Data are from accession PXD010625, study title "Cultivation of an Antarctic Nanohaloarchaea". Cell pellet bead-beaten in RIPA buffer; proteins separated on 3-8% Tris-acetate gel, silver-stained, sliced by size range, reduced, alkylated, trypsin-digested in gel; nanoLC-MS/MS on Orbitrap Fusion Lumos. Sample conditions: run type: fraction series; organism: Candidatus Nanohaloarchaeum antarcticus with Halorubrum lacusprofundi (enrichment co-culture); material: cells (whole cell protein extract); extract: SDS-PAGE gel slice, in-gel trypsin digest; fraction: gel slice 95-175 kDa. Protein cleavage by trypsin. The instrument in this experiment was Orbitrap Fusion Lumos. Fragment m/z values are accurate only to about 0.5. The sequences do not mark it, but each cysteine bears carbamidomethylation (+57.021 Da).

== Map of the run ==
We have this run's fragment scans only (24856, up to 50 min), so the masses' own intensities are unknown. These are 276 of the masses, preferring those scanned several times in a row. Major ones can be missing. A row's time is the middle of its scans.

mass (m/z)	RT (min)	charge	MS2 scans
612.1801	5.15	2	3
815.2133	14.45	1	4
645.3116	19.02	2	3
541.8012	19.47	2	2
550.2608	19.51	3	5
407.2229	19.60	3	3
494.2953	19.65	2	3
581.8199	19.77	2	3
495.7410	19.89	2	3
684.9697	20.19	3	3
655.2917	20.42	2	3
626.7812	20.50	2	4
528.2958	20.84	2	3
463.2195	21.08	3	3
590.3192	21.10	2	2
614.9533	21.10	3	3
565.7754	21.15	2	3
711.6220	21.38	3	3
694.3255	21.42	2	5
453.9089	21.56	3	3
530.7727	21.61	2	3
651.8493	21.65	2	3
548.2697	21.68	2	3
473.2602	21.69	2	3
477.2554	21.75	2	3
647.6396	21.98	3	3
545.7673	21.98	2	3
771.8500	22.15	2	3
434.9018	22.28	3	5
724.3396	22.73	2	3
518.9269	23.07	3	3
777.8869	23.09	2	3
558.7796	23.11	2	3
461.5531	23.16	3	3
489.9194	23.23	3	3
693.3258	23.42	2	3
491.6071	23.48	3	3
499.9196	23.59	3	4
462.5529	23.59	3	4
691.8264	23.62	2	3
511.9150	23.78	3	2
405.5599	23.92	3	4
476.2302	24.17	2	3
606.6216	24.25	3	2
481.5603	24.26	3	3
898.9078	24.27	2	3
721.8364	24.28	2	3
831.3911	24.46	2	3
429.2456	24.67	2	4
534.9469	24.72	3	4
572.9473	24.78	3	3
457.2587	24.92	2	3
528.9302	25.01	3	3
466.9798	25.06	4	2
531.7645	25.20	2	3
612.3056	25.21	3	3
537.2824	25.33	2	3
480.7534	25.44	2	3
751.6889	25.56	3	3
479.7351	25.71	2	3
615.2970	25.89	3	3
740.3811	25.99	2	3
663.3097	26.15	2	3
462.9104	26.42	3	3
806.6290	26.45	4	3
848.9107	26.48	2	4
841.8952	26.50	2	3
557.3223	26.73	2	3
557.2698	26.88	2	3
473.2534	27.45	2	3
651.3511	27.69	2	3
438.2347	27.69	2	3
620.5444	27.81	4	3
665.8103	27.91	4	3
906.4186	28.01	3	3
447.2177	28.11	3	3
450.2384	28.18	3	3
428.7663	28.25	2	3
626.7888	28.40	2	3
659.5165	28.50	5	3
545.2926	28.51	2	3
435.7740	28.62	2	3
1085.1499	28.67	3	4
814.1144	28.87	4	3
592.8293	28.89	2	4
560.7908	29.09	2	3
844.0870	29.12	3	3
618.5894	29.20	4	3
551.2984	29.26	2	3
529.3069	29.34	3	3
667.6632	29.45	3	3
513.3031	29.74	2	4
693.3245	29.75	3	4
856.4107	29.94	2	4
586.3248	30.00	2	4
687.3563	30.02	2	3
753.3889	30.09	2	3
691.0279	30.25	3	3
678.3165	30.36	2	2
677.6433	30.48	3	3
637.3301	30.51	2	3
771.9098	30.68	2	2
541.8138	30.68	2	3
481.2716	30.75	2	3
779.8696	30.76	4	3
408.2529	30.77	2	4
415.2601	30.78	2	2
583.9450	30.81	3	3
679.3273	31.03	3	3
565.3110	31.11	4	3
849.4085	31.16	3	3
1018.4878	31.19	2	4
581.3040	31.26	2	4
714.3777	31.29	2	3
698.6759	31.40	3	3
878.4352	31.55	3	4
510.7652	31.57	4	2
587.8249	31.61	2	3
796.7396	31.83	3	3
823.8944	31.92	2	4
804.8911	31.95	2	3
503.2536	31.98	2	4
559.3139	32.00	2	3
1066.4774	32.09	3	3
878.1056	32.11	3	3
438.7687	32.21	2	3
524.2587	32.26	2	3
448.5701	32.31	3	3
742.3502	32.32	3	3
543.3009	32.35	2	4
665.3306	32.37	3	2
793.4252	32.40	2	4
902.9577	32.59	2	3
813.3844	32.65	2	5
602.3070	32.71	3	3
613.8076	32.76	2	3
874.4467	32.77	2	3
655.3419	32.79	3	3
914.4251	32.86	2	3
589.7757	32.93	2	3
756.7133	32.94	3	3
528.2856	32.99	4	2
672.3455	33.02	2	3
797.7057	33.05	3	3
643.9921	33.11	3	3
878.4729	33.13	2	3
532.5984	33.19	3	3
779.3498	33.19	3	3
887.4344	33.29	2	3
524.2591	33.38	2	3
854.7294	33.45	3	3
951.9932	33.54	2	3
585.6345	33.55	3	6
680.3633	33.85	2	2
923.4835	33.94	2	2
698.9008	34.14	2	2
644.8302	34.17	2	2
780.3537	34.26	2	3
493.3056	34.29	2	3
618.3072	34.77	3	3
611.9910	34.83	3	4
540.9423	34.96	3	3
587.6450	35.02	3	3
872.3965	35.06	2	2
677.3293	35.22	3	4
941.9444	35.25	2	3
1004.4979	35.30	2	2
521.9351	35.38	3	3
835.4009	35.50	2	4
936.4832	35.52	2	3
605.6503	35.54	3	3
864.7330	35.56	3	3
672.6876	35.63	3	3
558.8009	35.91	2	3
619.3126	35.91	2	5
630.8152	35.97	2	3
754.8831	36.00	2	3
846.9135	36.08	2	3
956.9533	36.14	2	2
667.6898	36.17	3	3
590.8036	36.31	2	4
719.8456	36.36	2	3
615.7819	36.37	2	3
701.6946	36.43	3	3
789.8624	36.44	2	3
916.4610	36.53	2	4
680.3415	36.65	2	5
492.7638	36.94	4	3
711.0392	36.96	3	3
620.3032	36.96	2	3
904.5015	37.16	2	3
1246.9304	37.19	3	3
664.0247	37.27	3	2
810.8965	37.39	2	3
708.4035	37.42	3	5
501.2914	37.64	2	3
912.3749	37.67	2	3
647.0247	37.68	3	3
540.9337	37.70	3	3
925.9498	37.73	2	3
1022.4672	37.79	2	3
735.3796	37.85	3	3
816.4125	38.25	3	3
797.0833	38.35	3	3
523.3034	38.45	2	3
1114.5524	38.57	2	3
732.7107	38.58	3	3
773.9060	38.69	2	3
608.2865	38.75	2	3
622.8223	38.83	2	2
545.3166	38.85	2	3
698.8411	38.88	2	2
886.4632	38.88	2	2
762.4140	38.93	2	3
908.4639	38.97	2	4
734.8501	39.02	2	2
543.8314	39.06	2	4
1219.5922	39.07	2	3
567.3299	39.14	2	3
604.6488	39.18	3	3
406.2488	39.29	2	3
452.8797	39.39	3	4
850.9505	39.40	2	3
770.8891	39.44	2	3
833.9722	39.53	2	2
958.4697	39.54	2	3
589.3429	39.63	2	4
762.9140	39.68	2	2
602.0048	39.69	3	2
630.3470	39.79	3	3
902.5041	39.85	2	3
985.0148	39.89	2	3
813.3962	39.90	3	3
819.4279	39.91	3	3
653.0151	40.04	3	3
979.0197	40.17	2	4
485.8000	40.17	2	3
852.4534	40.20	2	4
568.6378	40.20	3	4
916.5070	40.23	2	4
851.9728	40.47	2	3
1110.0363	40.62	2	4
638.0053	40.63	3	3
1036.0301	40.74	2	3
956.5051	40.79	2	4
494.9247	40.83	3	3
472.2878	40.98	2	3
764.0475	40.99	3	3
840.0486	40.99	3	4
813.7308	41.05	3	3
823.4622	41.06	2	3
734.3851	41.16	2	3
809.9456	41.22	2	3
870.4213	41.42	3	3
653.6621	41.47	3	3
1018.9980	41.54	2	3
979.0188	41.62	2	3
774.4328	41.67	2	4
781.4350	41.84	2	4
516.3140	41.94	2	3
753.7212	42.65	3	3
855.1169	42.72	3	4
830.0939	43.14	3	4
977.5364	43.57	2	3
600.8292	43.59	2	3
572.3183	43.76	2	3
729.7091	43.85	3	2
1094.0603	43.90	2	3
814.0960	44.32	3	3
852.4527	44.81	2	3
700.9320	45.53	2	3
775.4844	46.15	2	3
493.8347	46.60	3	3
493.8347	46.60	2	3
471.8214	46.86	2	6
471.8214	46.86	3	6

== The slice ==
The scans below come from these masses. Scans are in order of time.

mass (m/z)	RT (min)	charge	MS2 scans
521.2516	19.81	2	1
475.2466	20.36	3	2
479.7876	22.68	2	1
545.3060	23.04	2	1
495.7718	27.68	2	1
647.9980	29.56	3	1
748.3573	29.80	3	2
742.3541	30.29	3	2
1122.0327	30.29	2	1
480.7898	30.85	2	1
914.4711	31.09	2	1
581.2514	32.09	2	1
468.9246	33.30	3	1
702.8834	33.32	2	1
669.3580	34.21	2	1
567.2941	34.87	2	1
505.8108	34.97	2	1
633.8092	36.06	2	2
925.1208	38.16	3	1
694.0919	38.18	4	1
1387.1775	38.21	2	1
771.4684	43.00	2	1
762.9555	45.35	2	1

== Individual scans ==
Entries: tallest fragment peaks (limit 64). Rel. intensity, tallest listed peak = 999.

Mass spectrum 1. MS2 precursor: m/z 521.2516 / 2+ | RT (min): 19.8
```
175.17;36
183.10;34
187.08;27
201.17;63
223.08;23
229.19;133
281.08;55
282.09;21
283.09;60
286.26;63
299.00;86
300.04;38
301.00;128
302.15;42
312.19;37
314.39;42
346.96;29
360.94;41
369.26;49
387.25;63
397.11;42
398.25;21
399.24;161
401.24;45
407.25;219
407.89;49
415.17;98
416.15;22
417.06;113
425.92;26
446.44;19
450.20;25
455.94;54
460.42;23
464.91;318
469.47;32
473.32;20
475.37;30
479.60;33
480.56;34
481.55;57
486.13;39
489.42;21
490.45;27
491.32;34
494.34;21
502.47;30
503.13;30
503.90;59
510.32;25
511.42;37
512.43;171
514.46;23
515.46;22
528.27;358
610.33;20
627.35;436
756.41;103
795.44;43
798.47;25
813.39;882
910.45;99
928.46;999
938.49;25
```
Peak assignments:
y1 +R: 175.17
y2 +H: 312.19
y3 +S: 399.24
y4 +E: 528.27
y5 +V: 627.35
y6 +E: 756.41
y7 +G: 813.39
y7^2: 407.25
y8 +D: 928.46
y8^2: 464.91
b2 +ID: 229.19
b3 +G: 286.26
b4 +E: 415.17
y4-18: 510.32
y5-17: 610.33
y7-18: 795.44
y8-18: 910.45
b4-18: 397.11
a2: 201.17
a4: 387.25
precursor-18^2: 512.43
b4 M+1: 416.15
Proposed peptides:
- IDGEVESHR (0.99)

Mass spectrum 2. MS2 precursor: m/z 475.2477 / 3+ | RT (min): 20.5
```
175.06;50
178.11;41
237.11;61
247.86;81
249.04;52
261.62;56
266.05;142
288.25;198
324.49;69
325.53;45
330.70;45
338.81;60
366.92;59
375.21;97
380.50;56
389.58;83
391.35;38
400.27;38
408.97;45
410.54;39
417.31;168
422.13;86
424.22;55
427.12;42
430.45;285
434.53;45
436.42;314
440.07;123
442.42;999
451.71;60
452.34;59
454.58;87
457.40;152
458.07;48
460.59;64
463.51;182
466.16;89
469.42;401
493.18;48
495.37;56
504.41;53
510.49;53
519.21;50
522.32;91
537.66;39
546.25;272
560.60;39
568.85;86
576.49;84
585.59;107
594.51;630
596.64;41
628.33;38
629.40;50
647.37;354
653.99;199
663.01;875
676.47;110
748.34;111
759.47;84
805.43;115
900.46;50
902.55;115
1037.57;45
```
Peak assignments:
y1 +R: 175.06
y2 +I: 288.25
y3 +E: 417.31
y4 +E: 546.25
y5 +T: 647.37
y6 +T: 748.34
y7 +G: 805.43
y8 +P: 902.55
y8^2: 451.71
y10^2 +RE: 594.51
y11^2 +H: 663.01
y11^3: 442.42
b2 +VH: 237.11
b4 +RE: 522.32
b6 +PG: 676.47
b6^2: 338.81
b7^2 +T: 389.58
b8^2 +T: 440.07
b10^2 +EE: 568.85
y3-17: 400.27
y5-18: 629.40
y11-18^2: 653.99
b7-18: 759.47
precursor-18^3: 469.42
Proposed peptides:
- VHREPGTTEEIR (0.99)

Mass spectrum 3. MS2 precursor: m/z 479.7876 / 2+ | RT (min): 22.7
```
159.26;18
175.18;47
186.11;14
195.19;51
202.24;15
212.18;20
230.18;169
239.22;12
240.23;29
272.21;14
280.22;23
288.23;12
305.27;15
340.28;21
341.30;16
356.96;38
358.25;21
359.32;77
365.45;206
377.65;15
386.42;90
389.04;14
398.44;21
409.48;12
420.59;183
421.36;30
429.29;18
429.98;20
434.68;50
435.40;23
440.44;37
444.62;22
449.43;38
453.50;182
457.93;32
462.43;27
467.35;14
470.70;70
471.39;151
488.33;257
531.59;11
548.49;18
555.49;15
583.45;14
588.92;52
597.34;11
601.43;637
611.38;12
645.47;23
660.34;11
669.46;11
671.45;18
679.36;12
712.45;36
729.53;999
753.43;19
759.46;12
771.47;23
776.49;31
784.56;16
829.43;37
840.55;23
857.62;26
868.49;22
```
Peak assignments:
y1 +R: 175.18
y3 +AI: 359.32
y4 +E: 488.33
y5 +L: 601.43
y6 +K: 729.53
y6^2: 365.45
y7 +Q: 857.62
b2 +TQ: 230.18
b3 +K: 358.25
y6-17: 712.45
y7-17: 840.55
y7-18^2: 420.59
b2-18: 212.18
b3-18: 340.28
Proposed peptides:
- TQKLEAIR (0.99)

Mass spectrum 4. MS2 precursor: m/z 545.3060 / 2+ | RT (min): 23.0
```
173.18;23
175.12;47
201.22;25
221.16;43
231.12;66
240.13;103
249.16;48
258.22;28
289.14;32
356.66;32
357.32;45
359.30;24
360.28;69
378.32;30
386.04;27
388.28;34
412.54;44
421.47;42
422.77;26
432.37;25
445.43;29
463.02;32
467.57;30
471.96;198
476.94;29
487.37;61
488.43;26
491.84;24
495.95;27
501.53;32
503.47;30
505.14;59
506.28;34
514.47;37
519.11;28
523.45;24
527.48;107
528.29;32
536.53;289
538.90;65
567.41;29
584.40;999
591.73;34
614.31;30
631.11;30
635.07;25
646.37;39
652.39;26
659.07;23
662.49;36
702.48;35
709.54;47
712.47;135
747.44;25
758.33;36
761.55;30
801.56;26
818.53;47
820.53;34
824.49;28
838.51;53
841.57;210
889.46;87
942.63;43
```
Peak assignments:
y1 +R: 175.12
y3 +GG: 289.14
y4 +V: 388.28
y5 +V: 487.37
y6 +P: 584.40
y7 +K: 712.47
y8 +E: 841.57
y9 +T: 942.63
y9^2: 471.96
b2 +FT: 249.16
b3 +E: 378.32
b6 +KPV: 702.48
b7 +V: 801.56
y6-17: 567.41
y8-17: 824.49
b2-18: 231.12
b3-18: 360.28
a2: 221.16
precursor-18^2: 536.53
Proposed peptides:
- FTEKPVVGGR (0.99)

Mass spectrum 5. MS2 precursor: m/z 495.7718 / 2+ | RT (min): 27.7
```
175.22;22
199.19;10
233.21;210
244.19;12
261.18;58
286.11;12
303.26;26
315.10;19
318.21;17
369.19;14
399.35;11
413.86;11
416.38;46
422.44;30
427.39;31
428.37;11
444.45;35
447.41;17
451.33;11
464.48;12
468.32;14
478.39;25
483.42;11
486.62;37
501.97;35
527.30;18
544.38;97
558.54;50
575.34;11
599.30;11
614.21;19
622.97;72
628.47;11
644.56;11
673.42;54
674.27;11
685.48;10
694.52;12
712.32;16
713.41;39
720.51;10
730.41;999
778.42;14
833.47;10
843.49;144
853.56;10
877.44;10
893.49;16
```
Peak assignments:
y1 +R: 175.22
y2 +Q: 303.26
y3 +I: 416.38
y4 +Q: 544.38
y5 +E: 673.42
y6 +G: 730.41
y7 +L: 843.49
y7^2: 422.44
b2 +FL: 261.18
y6-17: 713.41
a2: 233.21
y5 M+1: 674.27
Proposed peptides:
- FLGEQIQR (0.99)

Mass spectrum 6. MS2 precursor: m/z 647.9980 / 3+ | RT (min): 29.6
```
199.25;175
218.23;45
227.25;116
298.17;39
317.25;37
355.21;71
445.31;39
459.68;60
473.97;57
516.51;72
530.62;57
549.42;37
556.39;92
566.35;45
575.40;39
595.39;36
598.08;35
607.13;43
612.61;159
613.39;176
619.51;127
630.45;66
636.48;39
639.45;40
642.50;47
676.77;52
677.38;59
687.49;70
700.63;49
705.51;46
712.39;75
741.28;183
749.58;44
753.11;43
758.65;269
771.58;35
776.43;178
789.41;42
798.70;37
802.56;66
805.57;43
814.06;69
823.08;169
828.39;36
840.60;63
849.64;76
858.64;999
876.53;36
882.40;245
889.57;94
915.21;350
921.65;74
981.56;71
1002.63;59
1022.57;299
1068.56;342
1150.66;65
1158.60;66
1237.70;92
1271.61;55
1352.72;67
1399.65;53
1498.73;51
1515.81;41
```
Peak assignments:
y2 +AK: 218.23
y3 +V: 317.25
y4 +Q: 445.31
y7 +DEI: 802.56
y9 +YG: 1022.57
y10 +K: 1150.66
y11 +S: 1237.70
y12 +D: 1352.72
y13 +Y: 1515.81
y13^2: 758.65
y14^2 +E: 823.08
y15^2 +A: 858.64
y16^2 +L: 915.21
b2 +IL: 227.25
b3 +A: 298.17
b6 +EYD: 705.51
b13-17^2: 741.28
b16-18^2: 889.57
a2: 199.25
y11^2 or b11-18^2: 619.51
Proposed peptides:
- ILAEYDSKYGDEIQVAK (0.99)

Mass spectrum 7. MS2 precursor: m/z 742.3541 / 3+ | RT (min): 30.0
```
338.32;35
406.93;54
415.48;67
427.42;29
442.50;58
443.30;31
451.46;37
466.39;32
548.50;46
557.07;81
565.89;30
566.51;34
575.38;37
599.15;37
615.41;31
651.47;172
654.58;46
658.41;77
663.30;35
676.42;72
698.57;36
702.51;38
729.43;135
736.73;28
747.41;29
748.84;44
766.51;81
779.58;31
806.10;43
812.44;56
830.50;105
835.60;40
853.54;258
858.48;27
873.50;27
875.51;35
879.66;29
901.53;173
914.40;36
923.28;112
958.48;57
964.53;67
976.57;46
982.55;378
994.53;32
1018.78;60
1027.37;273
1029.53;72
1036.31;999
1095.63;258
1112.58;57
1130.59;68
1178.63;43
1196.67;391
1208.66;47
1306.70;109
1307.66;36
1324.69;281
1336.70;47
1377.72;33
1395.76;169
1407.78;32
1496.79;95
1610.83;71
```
Peak assignments:
y2 +YR: 338.32
y3 +K: 466.39
y5 +GQ: 651.47
y6 +D: 766.51
y7 +S: 853.54
y7^2: 427.42
y8 +E: 982.55
y9 +L: 1095.63
y9^2: 548.50
y10 +T: 1196.67
y11 +Q: 1324.69
y12 +A: 1395.76
y12^2: 698.57
y13 +T: 1496.79
y14 +N: 1610.83
y14^2: 806.10
y15^2 +F: 879.66
y16^2 +S: 923.28
b6: 615.41
b7 +N: 729.43
b8 +T: 830.50
b9 +A: 901.53
b10 +Q: 1029.53
b11 +T: 1130.59
b11^2: 565.89
y8-18: 964.53
y10-18: 1178.63
y11-18: 1306.70
y12-18: 1377.72
b8-18: 812.44
b11-18: 1112.58
b11-18^2: 557.07
a9: 873.50
Proposed peptides:
- S[Dehydrated]PVDSFNTAQTLESDGQKYR (0.50)
- SPVDS[Dehydrated]FNTAQTLESDGQKYR (0.25)
- SPVD[Dehydrated]SFNTAQTLESDGQKYR (0.15)
- anything else (0.10)
The doubt is over which residue is modified.

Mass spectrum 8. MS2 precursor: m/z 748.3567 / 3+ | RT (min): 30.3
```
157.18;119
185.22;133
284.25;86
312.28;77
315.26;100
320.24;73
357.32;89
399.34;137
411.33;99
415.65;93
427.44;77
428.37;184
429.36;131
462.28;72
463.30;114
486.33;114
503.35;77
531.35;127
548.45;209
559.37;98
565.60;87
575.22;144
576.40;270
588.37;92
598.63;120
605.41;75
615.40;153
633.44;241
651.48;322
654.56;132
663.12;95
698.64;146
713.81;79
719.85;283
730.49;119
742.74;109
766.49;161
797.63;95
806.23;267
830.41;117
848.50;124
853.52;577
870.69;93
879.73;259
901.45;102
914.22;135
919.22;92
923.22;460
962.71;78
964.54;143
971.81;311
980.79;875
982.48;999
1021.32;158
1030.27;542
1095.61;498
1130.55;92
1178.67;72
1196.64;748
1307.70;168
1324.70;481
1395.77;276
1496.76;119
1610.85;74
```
Peak assignments:
y5: 651.48
y6 +D: 766.49
y7 +S: 853.52
y7^2: 427.44
y8 +E: 982.48
y9 +L: 1095.61
y9^2: 548.45
y10 +T: 1196.64
y11 +Q: 1324.70
y11^2: 663.12
y12 +A: 1395.77
y12^2: 698.64
y13 +T: 1496.76
y14 +N: 1610.85
y14^2: 806.23
y15^2 +F: 879.73
y16^2 +S: 923.22
y17^2 +D: 980.79
y18^2 +V: 1030.27
b2 +SP: 185.22
b3 +V: 284.25
b4 +D: 399.34
b5 +S: 486.33
b8 +FNT: 848.50
b11^2 +AQT: 575.22
y2-18: 320.24
y4-18: 576.40
y8-18: 964.54
y10-18: 1178.67
y11-17: 1307.70
y15-18^2: 870.69
y16-18^2: 914.22
b8-18: 830.41
b9-18: 901.45
b11-18: 1130.55
a6: 605.41
a2 or y1-18: 157.18
b6 or y5-18: 633.44
b14-18^2 or b7-17: 730.49
precursor-18^3: 742.74
Proposed peptides:
- SPVDSFNTAQTLESDGQKYR (0.99)

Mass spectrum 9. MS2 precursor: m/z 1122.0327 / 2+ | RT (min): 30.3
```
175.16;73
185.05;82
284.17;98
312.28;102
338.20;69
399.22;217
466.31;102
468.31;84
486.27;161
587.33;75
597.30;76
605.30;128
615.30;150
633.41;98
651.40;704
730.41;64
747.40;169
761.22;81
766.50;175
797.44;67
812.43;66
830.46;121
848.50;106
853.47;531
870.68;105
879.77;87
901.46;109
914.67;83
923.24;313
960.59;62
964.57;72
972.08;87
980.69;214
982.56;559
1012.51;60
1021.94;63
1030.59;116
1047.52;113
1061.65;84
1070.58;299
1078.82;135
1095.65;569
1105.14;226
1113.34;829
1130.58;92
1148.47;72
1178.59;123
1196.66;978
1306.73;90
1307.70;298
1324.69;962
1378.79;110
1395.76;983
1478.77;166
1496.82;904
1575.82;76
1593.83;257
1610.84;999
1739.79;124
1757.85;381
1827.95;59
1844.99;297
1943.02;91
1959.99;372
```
The same neutral mass as scan 8, at another charge and at about the same time. Recurring here: that scan's y10, y11, y12, y13, y14, y15^2, y16^2 and y17^2.
Peak assignments:
y1 +R: 175.16
y2 +Y: 338.20
y3 +K: 466.31
y5 +GQ: 651.40
y6 +D: 766.50
y7 +S: 853.47
y8 +E: 982.56
y9 +L: 1095.65
y10 +T: 1196.66
y11 +Q: 1324.69
y12 +A: 1395.76
y13 +T: 1496.82
y14 +N: 1610.84
y15 +F: 1757.85
y15^2: 879.77
y16 +S: 1844.99
y16^2: 923.24
y17 +D: 1959.99
y17^2: 980.69
y19^2 +PV: 1078.82
b2 +SP: 185.05
b3 +V: 284.17
b4 +D: 399.22
b5 +S: 486.27
b7 +FN: 747.40
b8 +T: 848.50
b10 +AQ: 1047.52
b11 +T: 1148.47
y8-18: 964.57
y10-18: 1178.59
y11-18: 1306.73
y11-17: 1307.70
y12-17: 1378.79
y13-18: 1478.77
y14-17: 1593.83
y15-18^2: 870.68
y16-17: 1827.95
y17-17: 1943.02
b5-18: 468.31
b6-18: 615.30
b7-17: 730.41
b8-18: 830.46
b9-18: 901.46
b11-18: 1130.58
b15-17: 1575.82
a6: 605.30
b6 or y5-18: 633.41
precursor-18^2: 1113.34
Proposed peptides:
- SPVDSFNTAQTLESDGQKYR (0.99)

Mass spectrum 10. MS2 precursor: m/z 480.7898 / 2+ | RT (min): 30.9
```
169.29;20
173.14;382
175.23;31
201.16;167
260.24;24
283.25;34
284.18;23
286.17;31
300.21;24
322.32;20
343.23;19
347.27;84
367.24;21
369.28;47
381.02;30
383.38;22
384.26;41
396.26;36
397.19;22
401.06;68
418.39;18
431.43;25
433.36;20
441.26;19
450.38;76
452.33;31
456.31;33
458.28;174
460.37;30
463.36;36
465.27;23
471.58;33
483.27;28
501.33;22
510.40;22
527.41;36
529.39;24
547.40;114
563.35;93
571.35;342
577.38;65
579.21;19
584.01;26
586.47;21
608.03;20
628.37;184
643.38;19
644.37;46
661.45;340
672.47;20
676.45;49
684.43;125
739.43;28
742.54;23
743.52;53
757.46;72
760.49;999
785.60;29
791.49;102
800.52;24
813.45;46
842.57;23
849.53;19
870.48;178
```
Peak assignments:
y2 +LK: 260.24
y3 +S: 347.27
y4 +I: 460.37
y5 +S: 547.40
y6 +N: 661.45
y7 +V: 760.49
b2 +SI: 201.16
b3 +V: 300.21
b5 +NS: 501.33
y5-18: 529.39
y6-18: 643.38
y6-17: 644.37
y7-18: 742.54
y7-17: 743.52
b4-18: 396.26
b5-18: 483.27
b7-17: 684.43
a2: 173.14
Proposed peptides:
- SIVNSISLK (0.99)

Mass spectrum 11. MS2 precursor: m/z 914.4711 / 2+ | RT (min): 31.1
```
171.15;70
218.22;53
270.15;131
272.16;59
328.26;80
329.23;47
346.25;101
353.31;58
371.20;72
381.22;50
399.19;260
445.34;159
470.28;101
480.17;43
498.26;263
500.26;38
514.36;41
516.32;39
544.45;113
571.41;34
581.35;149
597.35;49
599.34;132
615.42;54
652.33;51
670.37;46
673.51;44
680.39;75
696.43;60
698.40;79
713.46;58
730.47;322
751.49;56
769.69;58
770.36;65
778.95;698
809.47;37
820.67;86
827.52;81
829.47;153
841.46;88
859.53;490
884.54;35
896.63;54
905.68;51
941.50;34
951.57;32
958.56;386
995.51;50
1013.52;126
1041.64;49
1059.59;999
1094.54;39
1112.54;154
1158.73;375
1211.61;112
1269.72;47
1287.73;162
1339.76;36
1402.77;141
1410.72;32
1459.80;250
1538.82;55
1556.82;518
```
Peak assignments:
y2 +AK: 218.22
y3 +Q: 346.25
y4 +V: 445.34
y5 +V: 544.45
y6 +E: 673.51
y7 +G: 730.47
y8 +E: 859.53
y9 +V: 958.56
y10 +T: 1059.59
y11 +V: 1158.73
y12 +E: 1287.73
y13 +D: 1402.77
y14 +G: 1459.80
y15 +P: 1556.82
y15^2: 778.95
y16^2 +T: 829.47
b2 +GL: 171.15
b3 +T: 272.16
b7: 670.37
y3-18: 328.26
y7-17: 713.46
y8-18: 841.46
y10-18: 1041.64
y12-18: 1269.72
y15-18: 1538.82
y16-18^2: 820.67
b7-18: 652.33
b8-18: 751.49
b10-18: 951.57
precursor-18^2: 905.68
Proposed peptides:
- GLTPGDEVTVEGEVVQAK (0.99)

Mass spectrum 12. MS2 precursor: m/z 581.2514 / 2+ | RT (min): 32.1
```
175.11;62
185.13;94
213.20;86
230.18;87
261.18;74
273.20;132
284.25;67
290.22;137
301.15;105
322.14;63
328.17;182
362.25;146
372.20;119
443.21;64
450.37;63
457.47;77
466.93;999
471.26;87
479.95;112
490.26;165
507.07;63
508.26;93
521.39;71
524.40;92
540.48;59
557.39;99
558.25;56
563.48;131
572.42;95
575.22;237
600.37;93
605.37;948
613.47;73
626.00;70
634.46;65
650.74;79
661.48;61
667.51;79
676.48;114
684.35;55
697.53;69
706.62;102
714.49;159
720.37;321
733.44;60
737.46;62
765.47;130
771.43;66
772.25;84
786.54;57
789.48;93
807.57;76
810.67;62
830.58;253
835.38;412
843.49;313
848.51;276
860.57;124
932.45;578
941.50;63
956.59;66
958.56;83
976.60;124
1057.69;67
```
Peak assignments:
y1 +R: 175.11
y2 +F: 322.14
y3 +W: 508.26
y4 +P: 605.37
y5 +D: 720.37
y6 +D: 835.38
y7 +P: 932.45
y7^2: 466.93
y8^2 +D: 524.40
b3 +GGD: 230.18
y3-18: 490.26
precursor-18^2: 572.42
Proposed peptides:
- GGDPDDPWFR (0.99)

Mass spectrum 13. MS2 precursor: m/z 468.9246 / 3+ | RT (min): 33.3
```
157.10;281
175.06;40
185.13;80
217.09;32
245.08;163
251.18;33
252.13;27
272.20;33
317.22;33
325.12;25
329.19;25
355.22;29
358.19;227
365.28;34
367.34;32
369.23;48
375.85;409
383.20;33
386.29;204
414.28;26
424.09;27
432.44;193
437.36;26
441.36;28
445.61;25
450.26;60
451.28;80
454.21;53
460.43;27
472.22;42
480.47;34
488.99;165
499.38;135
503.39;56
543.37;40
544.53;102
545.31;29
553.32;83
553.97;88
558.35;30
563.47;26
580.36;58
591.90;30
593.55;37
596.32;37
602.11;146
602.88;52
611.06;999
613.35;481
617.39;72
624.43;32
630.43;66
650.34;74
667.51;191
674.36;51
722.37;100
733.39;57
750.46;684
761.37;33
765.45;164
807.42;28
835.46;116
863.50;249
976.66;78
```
Peak assignments:
y3 +PNR: 386.29
y4 +L: 499.38
y5 +N: 613.35
y6 +H: 750.46
y6^2: 375.85
y7 +L: 863.50
y7^2: 432.44
y8 +L: 976.66
y8^2: 488.99
y9^2 +E: 553.32
y10^2 +D: 611.06
y11^2 +L: 667.51
b2 +AL: 185.13
y5-17: 596.32
y9-18^2: 544.53
y10-18^2: 602.11
a2 or y1-18: 157.10
Proposed peptides:
- ALDELLHNLPNR (0.99)

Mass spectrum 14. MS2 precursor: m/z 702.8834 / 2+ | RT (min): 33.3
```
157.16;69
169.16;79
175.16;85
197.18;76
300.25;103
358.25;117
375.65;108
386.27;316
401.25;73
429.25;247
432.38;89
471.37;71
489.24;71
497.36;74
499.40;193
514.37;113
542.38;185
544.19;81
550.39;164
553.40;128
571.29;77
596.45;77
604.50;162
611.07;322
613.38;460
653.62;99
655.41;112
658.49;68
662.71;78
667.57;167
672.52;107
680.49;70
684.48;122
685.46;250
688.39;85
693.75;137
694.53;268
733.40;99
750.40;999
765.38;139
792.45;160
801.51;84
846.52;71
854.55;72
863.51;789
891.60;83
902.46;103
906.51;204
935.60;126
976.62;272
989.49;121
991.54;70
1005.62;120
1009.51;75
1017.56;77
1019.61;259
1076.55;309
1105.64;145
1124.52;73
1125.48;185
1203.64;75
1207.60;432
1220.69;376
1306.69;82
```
The same neutral mass as scan 13, in a different charge state and at about the same time. The peaks in common include scan 13's y5, y6, y7, y7^2, y8, y9^2, y10^2 and y11^2.
Peak assignments:
y1 +R: 175.16
y3 +PN: 386.27
y4 +L: 499.40
y5 +N: 613.38
y6 +H: 750.40
y7 +L: 863.51
y7^2: 432.38
y8 +L: 976.62
y9 +E: 1105.64
y9^2: 553.40
y10 +D: 1220.69
y10^2: 611.07
y11^2 +L: 667.57
b3 +ALD: 300.25
b4 +E: 429.25
b5 +L: 542.38
b6 +L: 655.41
b7 +H: 792.45
b8 +N: 906.51
b9 +L: 1019.61
y5-17: 596.45
y6-17: 733.40
y7-17: 846.52
y10-17: 1203.64
y11-18^2: 658.49
a4: 401.25
a5: 514.37
a9: 991.54
precursor-18^2: 693.75
Proposed peptides:
- ALDELLHNLPNR (0.99)

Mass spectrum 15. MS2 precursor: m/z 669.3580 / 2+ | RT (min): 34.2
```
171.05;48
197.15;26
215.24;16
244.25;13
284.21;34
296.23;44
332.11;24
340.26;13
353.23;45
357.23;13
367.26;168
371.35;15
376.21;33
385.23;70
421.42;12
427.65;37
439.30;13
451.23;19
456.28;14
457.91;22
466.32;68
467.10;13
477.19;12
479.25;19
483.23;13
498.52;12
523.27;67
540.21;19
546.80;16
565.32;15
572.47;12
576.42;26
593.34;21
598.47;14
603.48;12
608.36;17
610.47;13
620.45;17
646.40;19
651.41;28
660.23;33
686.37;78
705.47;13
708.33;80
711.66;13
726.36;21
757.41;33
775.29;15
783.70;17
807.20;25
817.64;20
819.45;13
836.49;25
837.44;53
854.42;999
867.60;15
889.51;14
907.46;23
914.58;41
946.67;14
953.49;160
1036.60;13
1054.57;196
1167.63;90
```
Peak assignments:
y3 +NDK: 376.21
y4 +F: 523.27
y5 +Y: 686.37
y6 +A: 757.41
y7 +P: 854.42
y7^2: 427.65
y8 +V: 953.49
y9 +T: 1054.57
y10 +I: 1167.63
b2 +AV: 171.05
b3 +I: 284.21
b4 +T: 385.23
y7-18: 836.49
y7-17: 837.44
b4-18: 367.26
b5-18: 466.32
Proposed peptides:
- AVITVPAYFNDK (0.99)

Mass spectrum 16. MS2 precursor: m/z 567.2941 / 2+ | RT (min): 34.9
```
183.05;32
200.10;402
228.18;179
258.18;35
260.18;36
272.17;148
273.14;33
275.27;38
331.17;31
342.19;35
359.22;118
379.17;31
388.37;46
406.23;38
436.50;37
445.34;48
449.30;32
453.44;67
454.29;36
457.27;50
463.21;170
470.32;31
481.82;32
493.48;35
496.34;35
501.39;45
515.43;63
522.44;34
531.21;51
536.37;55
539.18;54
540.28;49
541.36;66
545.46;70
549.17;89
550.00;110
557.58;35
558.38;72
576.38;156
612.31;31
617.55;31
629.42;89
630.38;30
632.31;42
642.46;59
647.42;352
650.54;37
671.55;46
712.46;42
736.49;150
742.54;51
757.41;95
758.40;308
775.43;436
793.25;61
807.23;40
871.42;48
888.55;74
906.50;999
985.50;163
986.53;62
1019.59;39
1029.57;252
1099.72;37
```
Peak assignments:
y2 +QK: 275.27
y3 +M: 406.23
y4 +G: 463.21
y5 +L: 576.38
y6 +A: 647.42
y7 +Q: 775.43
y8 +M: 906.50
y9 +L: 1019.59
b2 +NL: 228.18
b3 +M: 359.22
y2-17: 258.18
y6-18: 629.42
y7-18: 757.41
y7-17: 758.40
b3-17: 342.19
b4-17: 470.32
b5-17: 541.36
a2: 200.10
a3: 331.17
Proposed peptides:
- NLMQALGMQK (0.99)

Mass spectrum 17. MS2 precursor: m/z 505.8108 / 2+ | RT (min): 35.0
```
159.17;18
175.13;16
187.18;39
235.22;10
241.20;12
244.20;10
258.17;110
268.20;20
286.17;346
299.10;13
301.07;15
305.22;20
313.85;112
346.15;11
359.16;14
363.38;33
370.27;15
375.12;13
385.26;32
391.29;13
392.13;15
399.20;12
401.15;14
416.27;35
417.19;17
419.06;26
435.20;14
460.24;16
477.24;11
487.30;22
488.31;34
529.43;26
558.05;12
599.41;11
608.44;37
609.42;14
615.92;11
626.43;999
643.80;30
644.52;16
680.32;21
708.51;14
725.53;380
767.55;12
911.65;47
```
Peak assignments:
y3 +IQR: 416.27
y4 +I: 529.43
y5 +P: 626.43
y5^2: 313.85
y6 +V: 725.53
y6^2: 363.38
y7 +W: 911.65
b2 +VW: 286.17
b3 +V: 385.26
y5-18: 608.44
a2: 258.17
Proposed peptides:
- VWVPIIQR (0.99)

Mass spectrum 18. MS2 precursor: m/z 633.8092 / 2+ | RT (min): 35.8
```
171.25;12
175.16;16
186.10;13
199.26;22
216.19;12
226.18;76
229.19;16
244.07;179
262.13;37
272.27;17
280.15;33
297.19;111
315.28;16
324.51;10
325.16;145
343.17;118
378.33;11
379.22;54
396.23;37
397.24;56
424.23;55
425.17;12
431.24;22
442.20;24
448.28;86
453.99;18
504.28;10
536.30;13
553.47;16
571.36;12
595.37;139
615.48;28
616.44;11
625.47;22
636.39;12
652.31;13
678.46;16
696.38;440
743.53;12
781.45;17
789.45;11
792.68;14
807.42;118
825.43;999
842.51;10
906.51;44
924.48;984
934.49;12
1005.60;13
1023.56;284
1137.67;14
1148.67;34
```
Peak assignments:
y1 +R: 175.16
y2 +S: 262.13
y3 +W: 448.28
y4 +F: 595.37
y5 +T: 696.38
y6 +E: 825.43
y7 +V: 924.48
y8 +V: 1023.56
b2 +EN: 244.07
b3 +V: 343.17
b4 +V: 442.20
y3-17: 431.24
y6-18: 807.42
y7-18: 906.51
b2-18: 226.18
b3-18: 325.16
b4-18: 424.23
Proposed peptides:
- ENVVETFWSR (0.99)

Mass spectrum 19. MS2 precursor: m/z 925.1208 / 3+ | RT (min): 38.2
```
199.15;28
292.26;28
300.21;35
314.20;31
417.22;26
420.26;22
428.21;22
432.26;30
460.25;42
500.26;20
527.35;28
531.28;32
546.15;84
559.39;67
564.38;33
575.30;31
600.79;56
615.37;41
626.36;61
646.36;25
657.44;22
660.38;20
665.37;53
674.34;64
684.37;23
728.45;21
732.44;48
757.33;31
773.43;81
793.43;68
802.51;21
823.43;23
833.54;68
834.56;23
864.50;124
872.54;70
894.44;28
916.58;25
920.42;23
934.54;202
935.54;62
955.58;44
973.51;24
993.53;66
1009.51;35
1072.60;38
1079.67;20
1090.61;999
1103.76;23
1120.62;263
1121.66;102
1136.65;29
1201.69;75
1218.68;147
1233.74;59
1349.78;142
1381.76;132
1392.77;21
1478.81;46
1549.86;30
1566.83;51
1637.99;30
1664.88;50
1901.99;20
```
Peak assignments:
y3 +LER: 417.22
y4 +F: 564.38
y5 +T: 665.37
y6 +Q: 793.43
y7 +A: 864.50
y8 +E: 993.53
y9 +P: 1090.61
y9^2: 546.15
y10 +Q: 1218.68
y11 +Y: 1381.76
y13 +GQ: 1566.83
y16 +TYA: 1901.99
b2 +VV: 199.15
b3 +D: 314.20
b7: 626.36
b8 +F: 773.43
b9 +V: 872.54
b10 +T: 973.51
b11 +Y: 1136.65
b14 +AGQ: 1392.77
y9-18: 1072.60
y10-17: 1201.69
b16-18^2: 833.54
a6: 527.35
Proposed peptides:
- VVDPSGAFVTYAGQYQPEAQTFLER (0.99)

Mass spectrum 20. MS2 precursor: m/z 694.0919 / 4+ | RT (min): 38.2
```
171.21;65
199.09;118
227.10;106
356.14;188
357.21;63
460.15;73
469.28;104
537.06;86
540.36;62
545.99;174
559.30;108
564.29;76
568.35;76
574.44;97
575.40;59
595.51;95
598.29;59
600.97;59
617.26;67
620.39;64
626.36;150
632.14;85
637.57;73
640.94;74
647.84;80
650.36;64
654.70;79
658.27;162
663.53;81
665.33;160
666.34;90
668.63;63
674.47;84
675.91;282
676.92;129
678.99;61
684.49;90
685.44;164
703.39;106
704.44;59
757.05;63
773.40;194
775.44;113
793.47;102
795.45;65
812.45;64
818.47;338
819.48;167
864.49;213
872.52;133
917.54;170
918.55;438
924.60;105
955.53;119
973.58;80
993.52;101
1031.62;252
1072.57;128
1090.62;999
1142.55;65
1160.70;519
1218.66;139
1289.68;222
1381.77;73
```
The same neutral mass as scan 19, in a different charge state and at about the same time. The peaks in common include that scan's y5, y6, y7, y8, y9, y9^2, y10 and y11.
Peak assignments:
y4: 564.29
y5 +T: 665.33
y6 +Q: 793.47
y7 +A: 864.49
y8 +E: 993.52
y9 +P: 1090.62
y9^2: 545.99
y10 +Q: 1218.66
y11 +Y: 1381.77
b2 +VV: 199.09
b7: 626.36
b8 +F: 773.40
b9 +V: 872.52
b10 +T: 973.58
y9-18: 1072.57
b12-18^2: 595.51
a2: 171.21
a7: 598.29
b10-18 or b18^2: 955.53
y5 M+1: 666.34
Proposed peptides:
- VVDPSGAFVTYAGQYQPEAQTFLER (0.99)

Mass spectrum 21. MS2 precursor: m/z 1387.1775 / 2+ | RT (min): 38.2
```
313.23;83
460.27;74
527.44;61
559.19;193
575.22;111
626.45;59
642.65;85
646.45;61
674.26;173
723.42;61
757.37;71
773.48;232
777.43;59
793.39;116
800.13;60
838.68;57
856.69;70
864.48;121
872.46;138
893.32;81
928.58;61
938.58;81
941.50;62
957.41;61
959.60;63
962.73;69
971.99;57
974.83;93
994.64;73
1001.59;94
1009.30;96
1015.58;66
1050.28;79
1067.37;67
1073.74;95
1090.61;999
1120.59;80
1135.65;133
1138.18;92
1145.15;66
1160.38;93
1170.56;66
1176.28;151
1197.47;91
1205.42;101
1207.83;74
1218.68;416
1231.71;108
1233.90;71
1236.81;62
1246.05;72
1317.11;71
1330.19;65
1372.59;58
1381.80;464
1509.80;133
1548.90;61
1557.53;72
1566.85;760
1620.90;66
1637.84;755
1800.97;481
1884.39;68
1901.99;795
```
The same neutral mass as scan 19, at another charge and at about the same time. The peaks in common include that scan's b9, y6, y7, y9, y10, y11, y13 and y16.
Peak assignments:
y6: 793.39
y7 +A: 864.48
y9 +PE: 1090.61
y10 +Q: 1218.68
y11 +Y: 1381.80
y12 +Q: 1509.80
y13 +G: 1566.85
y14 +A: 1637.84
y15 +Y: 1800.97
y16 +T: 1901.99
b7: 626.45
b8 +F: 773.48
b9 +V: 872.46
b12 +TYA: 1207.83
y13-18: 1548.90
y14-17: 1620.90
a6: 527.44
Proposed peptides:
- VVDPSGAFVTYAGQYQPEAQTFLER (0.99)

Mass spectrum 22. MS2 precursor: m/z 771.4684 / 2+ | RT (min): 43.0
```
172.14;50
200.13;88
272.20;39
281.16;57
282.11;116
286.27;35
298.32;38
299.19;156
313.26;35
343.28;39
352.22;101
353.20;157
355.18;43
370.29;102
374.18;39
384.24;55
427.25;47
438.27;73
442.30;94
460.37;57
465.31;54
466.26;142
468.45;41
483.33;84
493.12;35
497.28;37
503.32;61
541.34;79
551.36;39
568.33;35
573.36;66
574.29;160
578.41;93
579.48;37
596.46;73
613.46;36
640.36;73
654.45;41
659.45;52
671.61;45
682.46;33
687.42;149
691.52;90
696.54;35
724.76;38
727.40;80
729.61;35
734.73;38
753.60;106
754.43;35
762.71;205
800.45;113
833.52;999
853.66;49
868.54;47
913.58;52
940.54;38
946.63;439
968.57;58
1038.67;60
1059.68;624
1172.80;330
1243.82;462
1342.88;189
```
Peak assignments:
y4: 460.37
y5 +I: 573.36
y7 +PY: 833.52
y8 +I: 946.63
y9 +L: 1059.68
y10 +I: 1172.80
y11 +A: 1243.82
y12 +V: 1342.88
b2 +QA: 200.13
b3 +V: 299.19
b4 +A: 370.29
b5 +I: 483.33
b6 +L: 596.46
y3-18: 313.26
y4-18: 442.30
b3-18: 281.16
b3-17: 282.11
b4-18: 352.22
b4-17: 353.20
b5-18: 465.31
b5-17: 466.26
b6-18: 578.41
b7-18: 691.52
a2: 172.14
a6: 568.33
precursor-18^2: 762.71
Proposed peptides:
- QAVAILIPYIEALK (0.99)

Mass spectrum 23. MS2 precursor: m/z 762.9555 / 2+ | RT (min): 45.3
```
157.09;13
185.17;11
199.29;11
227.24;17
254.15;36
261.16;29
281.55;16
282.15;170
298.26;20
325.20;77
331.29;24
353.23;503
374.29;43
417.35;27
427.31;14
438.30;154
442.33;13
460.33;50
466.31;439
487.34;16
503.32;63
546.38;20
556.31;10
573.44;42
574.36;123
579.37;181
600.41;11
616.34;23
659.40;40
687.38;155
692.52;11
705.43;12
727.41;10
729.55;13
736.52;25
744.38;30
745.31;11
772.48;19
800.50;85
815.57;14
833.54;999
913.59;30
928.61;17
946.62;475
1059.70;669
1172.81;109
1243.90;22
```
Against scan 22, this peptide measures about 17.03 Da lighter. Recurring here: scan 22's y4, y5, y7, y8, y9, y10 and y11. Moved by the same mass: that scan's b3 to 282.15, b4 to 353.23, b5 to 466.31, b6 to 579.37.
Peak assignments:
y3 +ALK: 331.29
y4 +E: 460.33
y5 +I: 573.44
y6 +Y: 736.52
y7 +P: 833.54
y7^2: 417.35
y8 +I: 946.62
y9 +L: 1059.70
y10 +I: 1172.81
y11 +A: 1243.90
b3 +[Gln->pyro-Glu]-QAV: 282.15
b4 +A: 353.23
b5 +I: 466.31
b6 +L: 579.37
b7 +I: 692.52
y8-18: 928.61
a3: 254.15
a4: 325.20
a5: 438.30
Proposed peptides:
- [Gln->pyro-Glu]-QAVAILIPYIEALK (0.99)

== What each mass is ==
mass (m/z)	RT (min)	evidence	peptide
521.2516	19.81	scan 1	IDGEVESHR
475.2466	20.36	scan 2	VHREPGTTEEIR
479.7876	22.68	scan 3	TQKLEAIR
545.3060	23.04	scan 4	FTEKPVVGGR
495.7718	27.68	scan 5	FLGEQIQR
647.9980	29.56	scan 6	ILAEYDSKYGDEIQVAK
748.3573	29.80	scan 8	SPVDSFNTAQTLESDGQKYR
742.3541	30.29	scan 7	S[Dehydrated]PVDSFNTAQTLESDGQKYR (site uncertain)
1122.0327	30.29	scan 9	SPVDSFNTAQTLESDGQKYR
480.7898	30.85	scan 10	SIVNSISLK
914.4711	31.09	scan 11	GLTPGDEVTVEGEVVQAK
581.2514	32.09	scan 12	GGDPDDPWFR
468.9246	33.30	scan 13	ALDELLHNLPNR
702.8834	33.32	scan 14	ALDELLHNLPNR
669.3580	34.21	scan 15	AVITVPAYFNDK
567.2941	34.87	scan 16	NLMQALGMQK
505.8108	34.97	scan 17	VWVPIIQR
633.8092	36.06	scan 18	ENVVETFWSR
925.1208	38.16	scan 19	VVDPSGAFVTYAGQYQPEAQTFLER
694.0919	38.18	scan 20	VVDPSGAFVTYAGQYQPEAQTFLER
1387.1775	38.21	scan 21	VVDPSGAFVTYAGQYQPEAQTFLER
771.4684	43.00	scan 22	QAVAILIPYIEALK
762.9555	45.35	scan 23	[Gln->pyro-Glu]-QAVAILIPYIEALK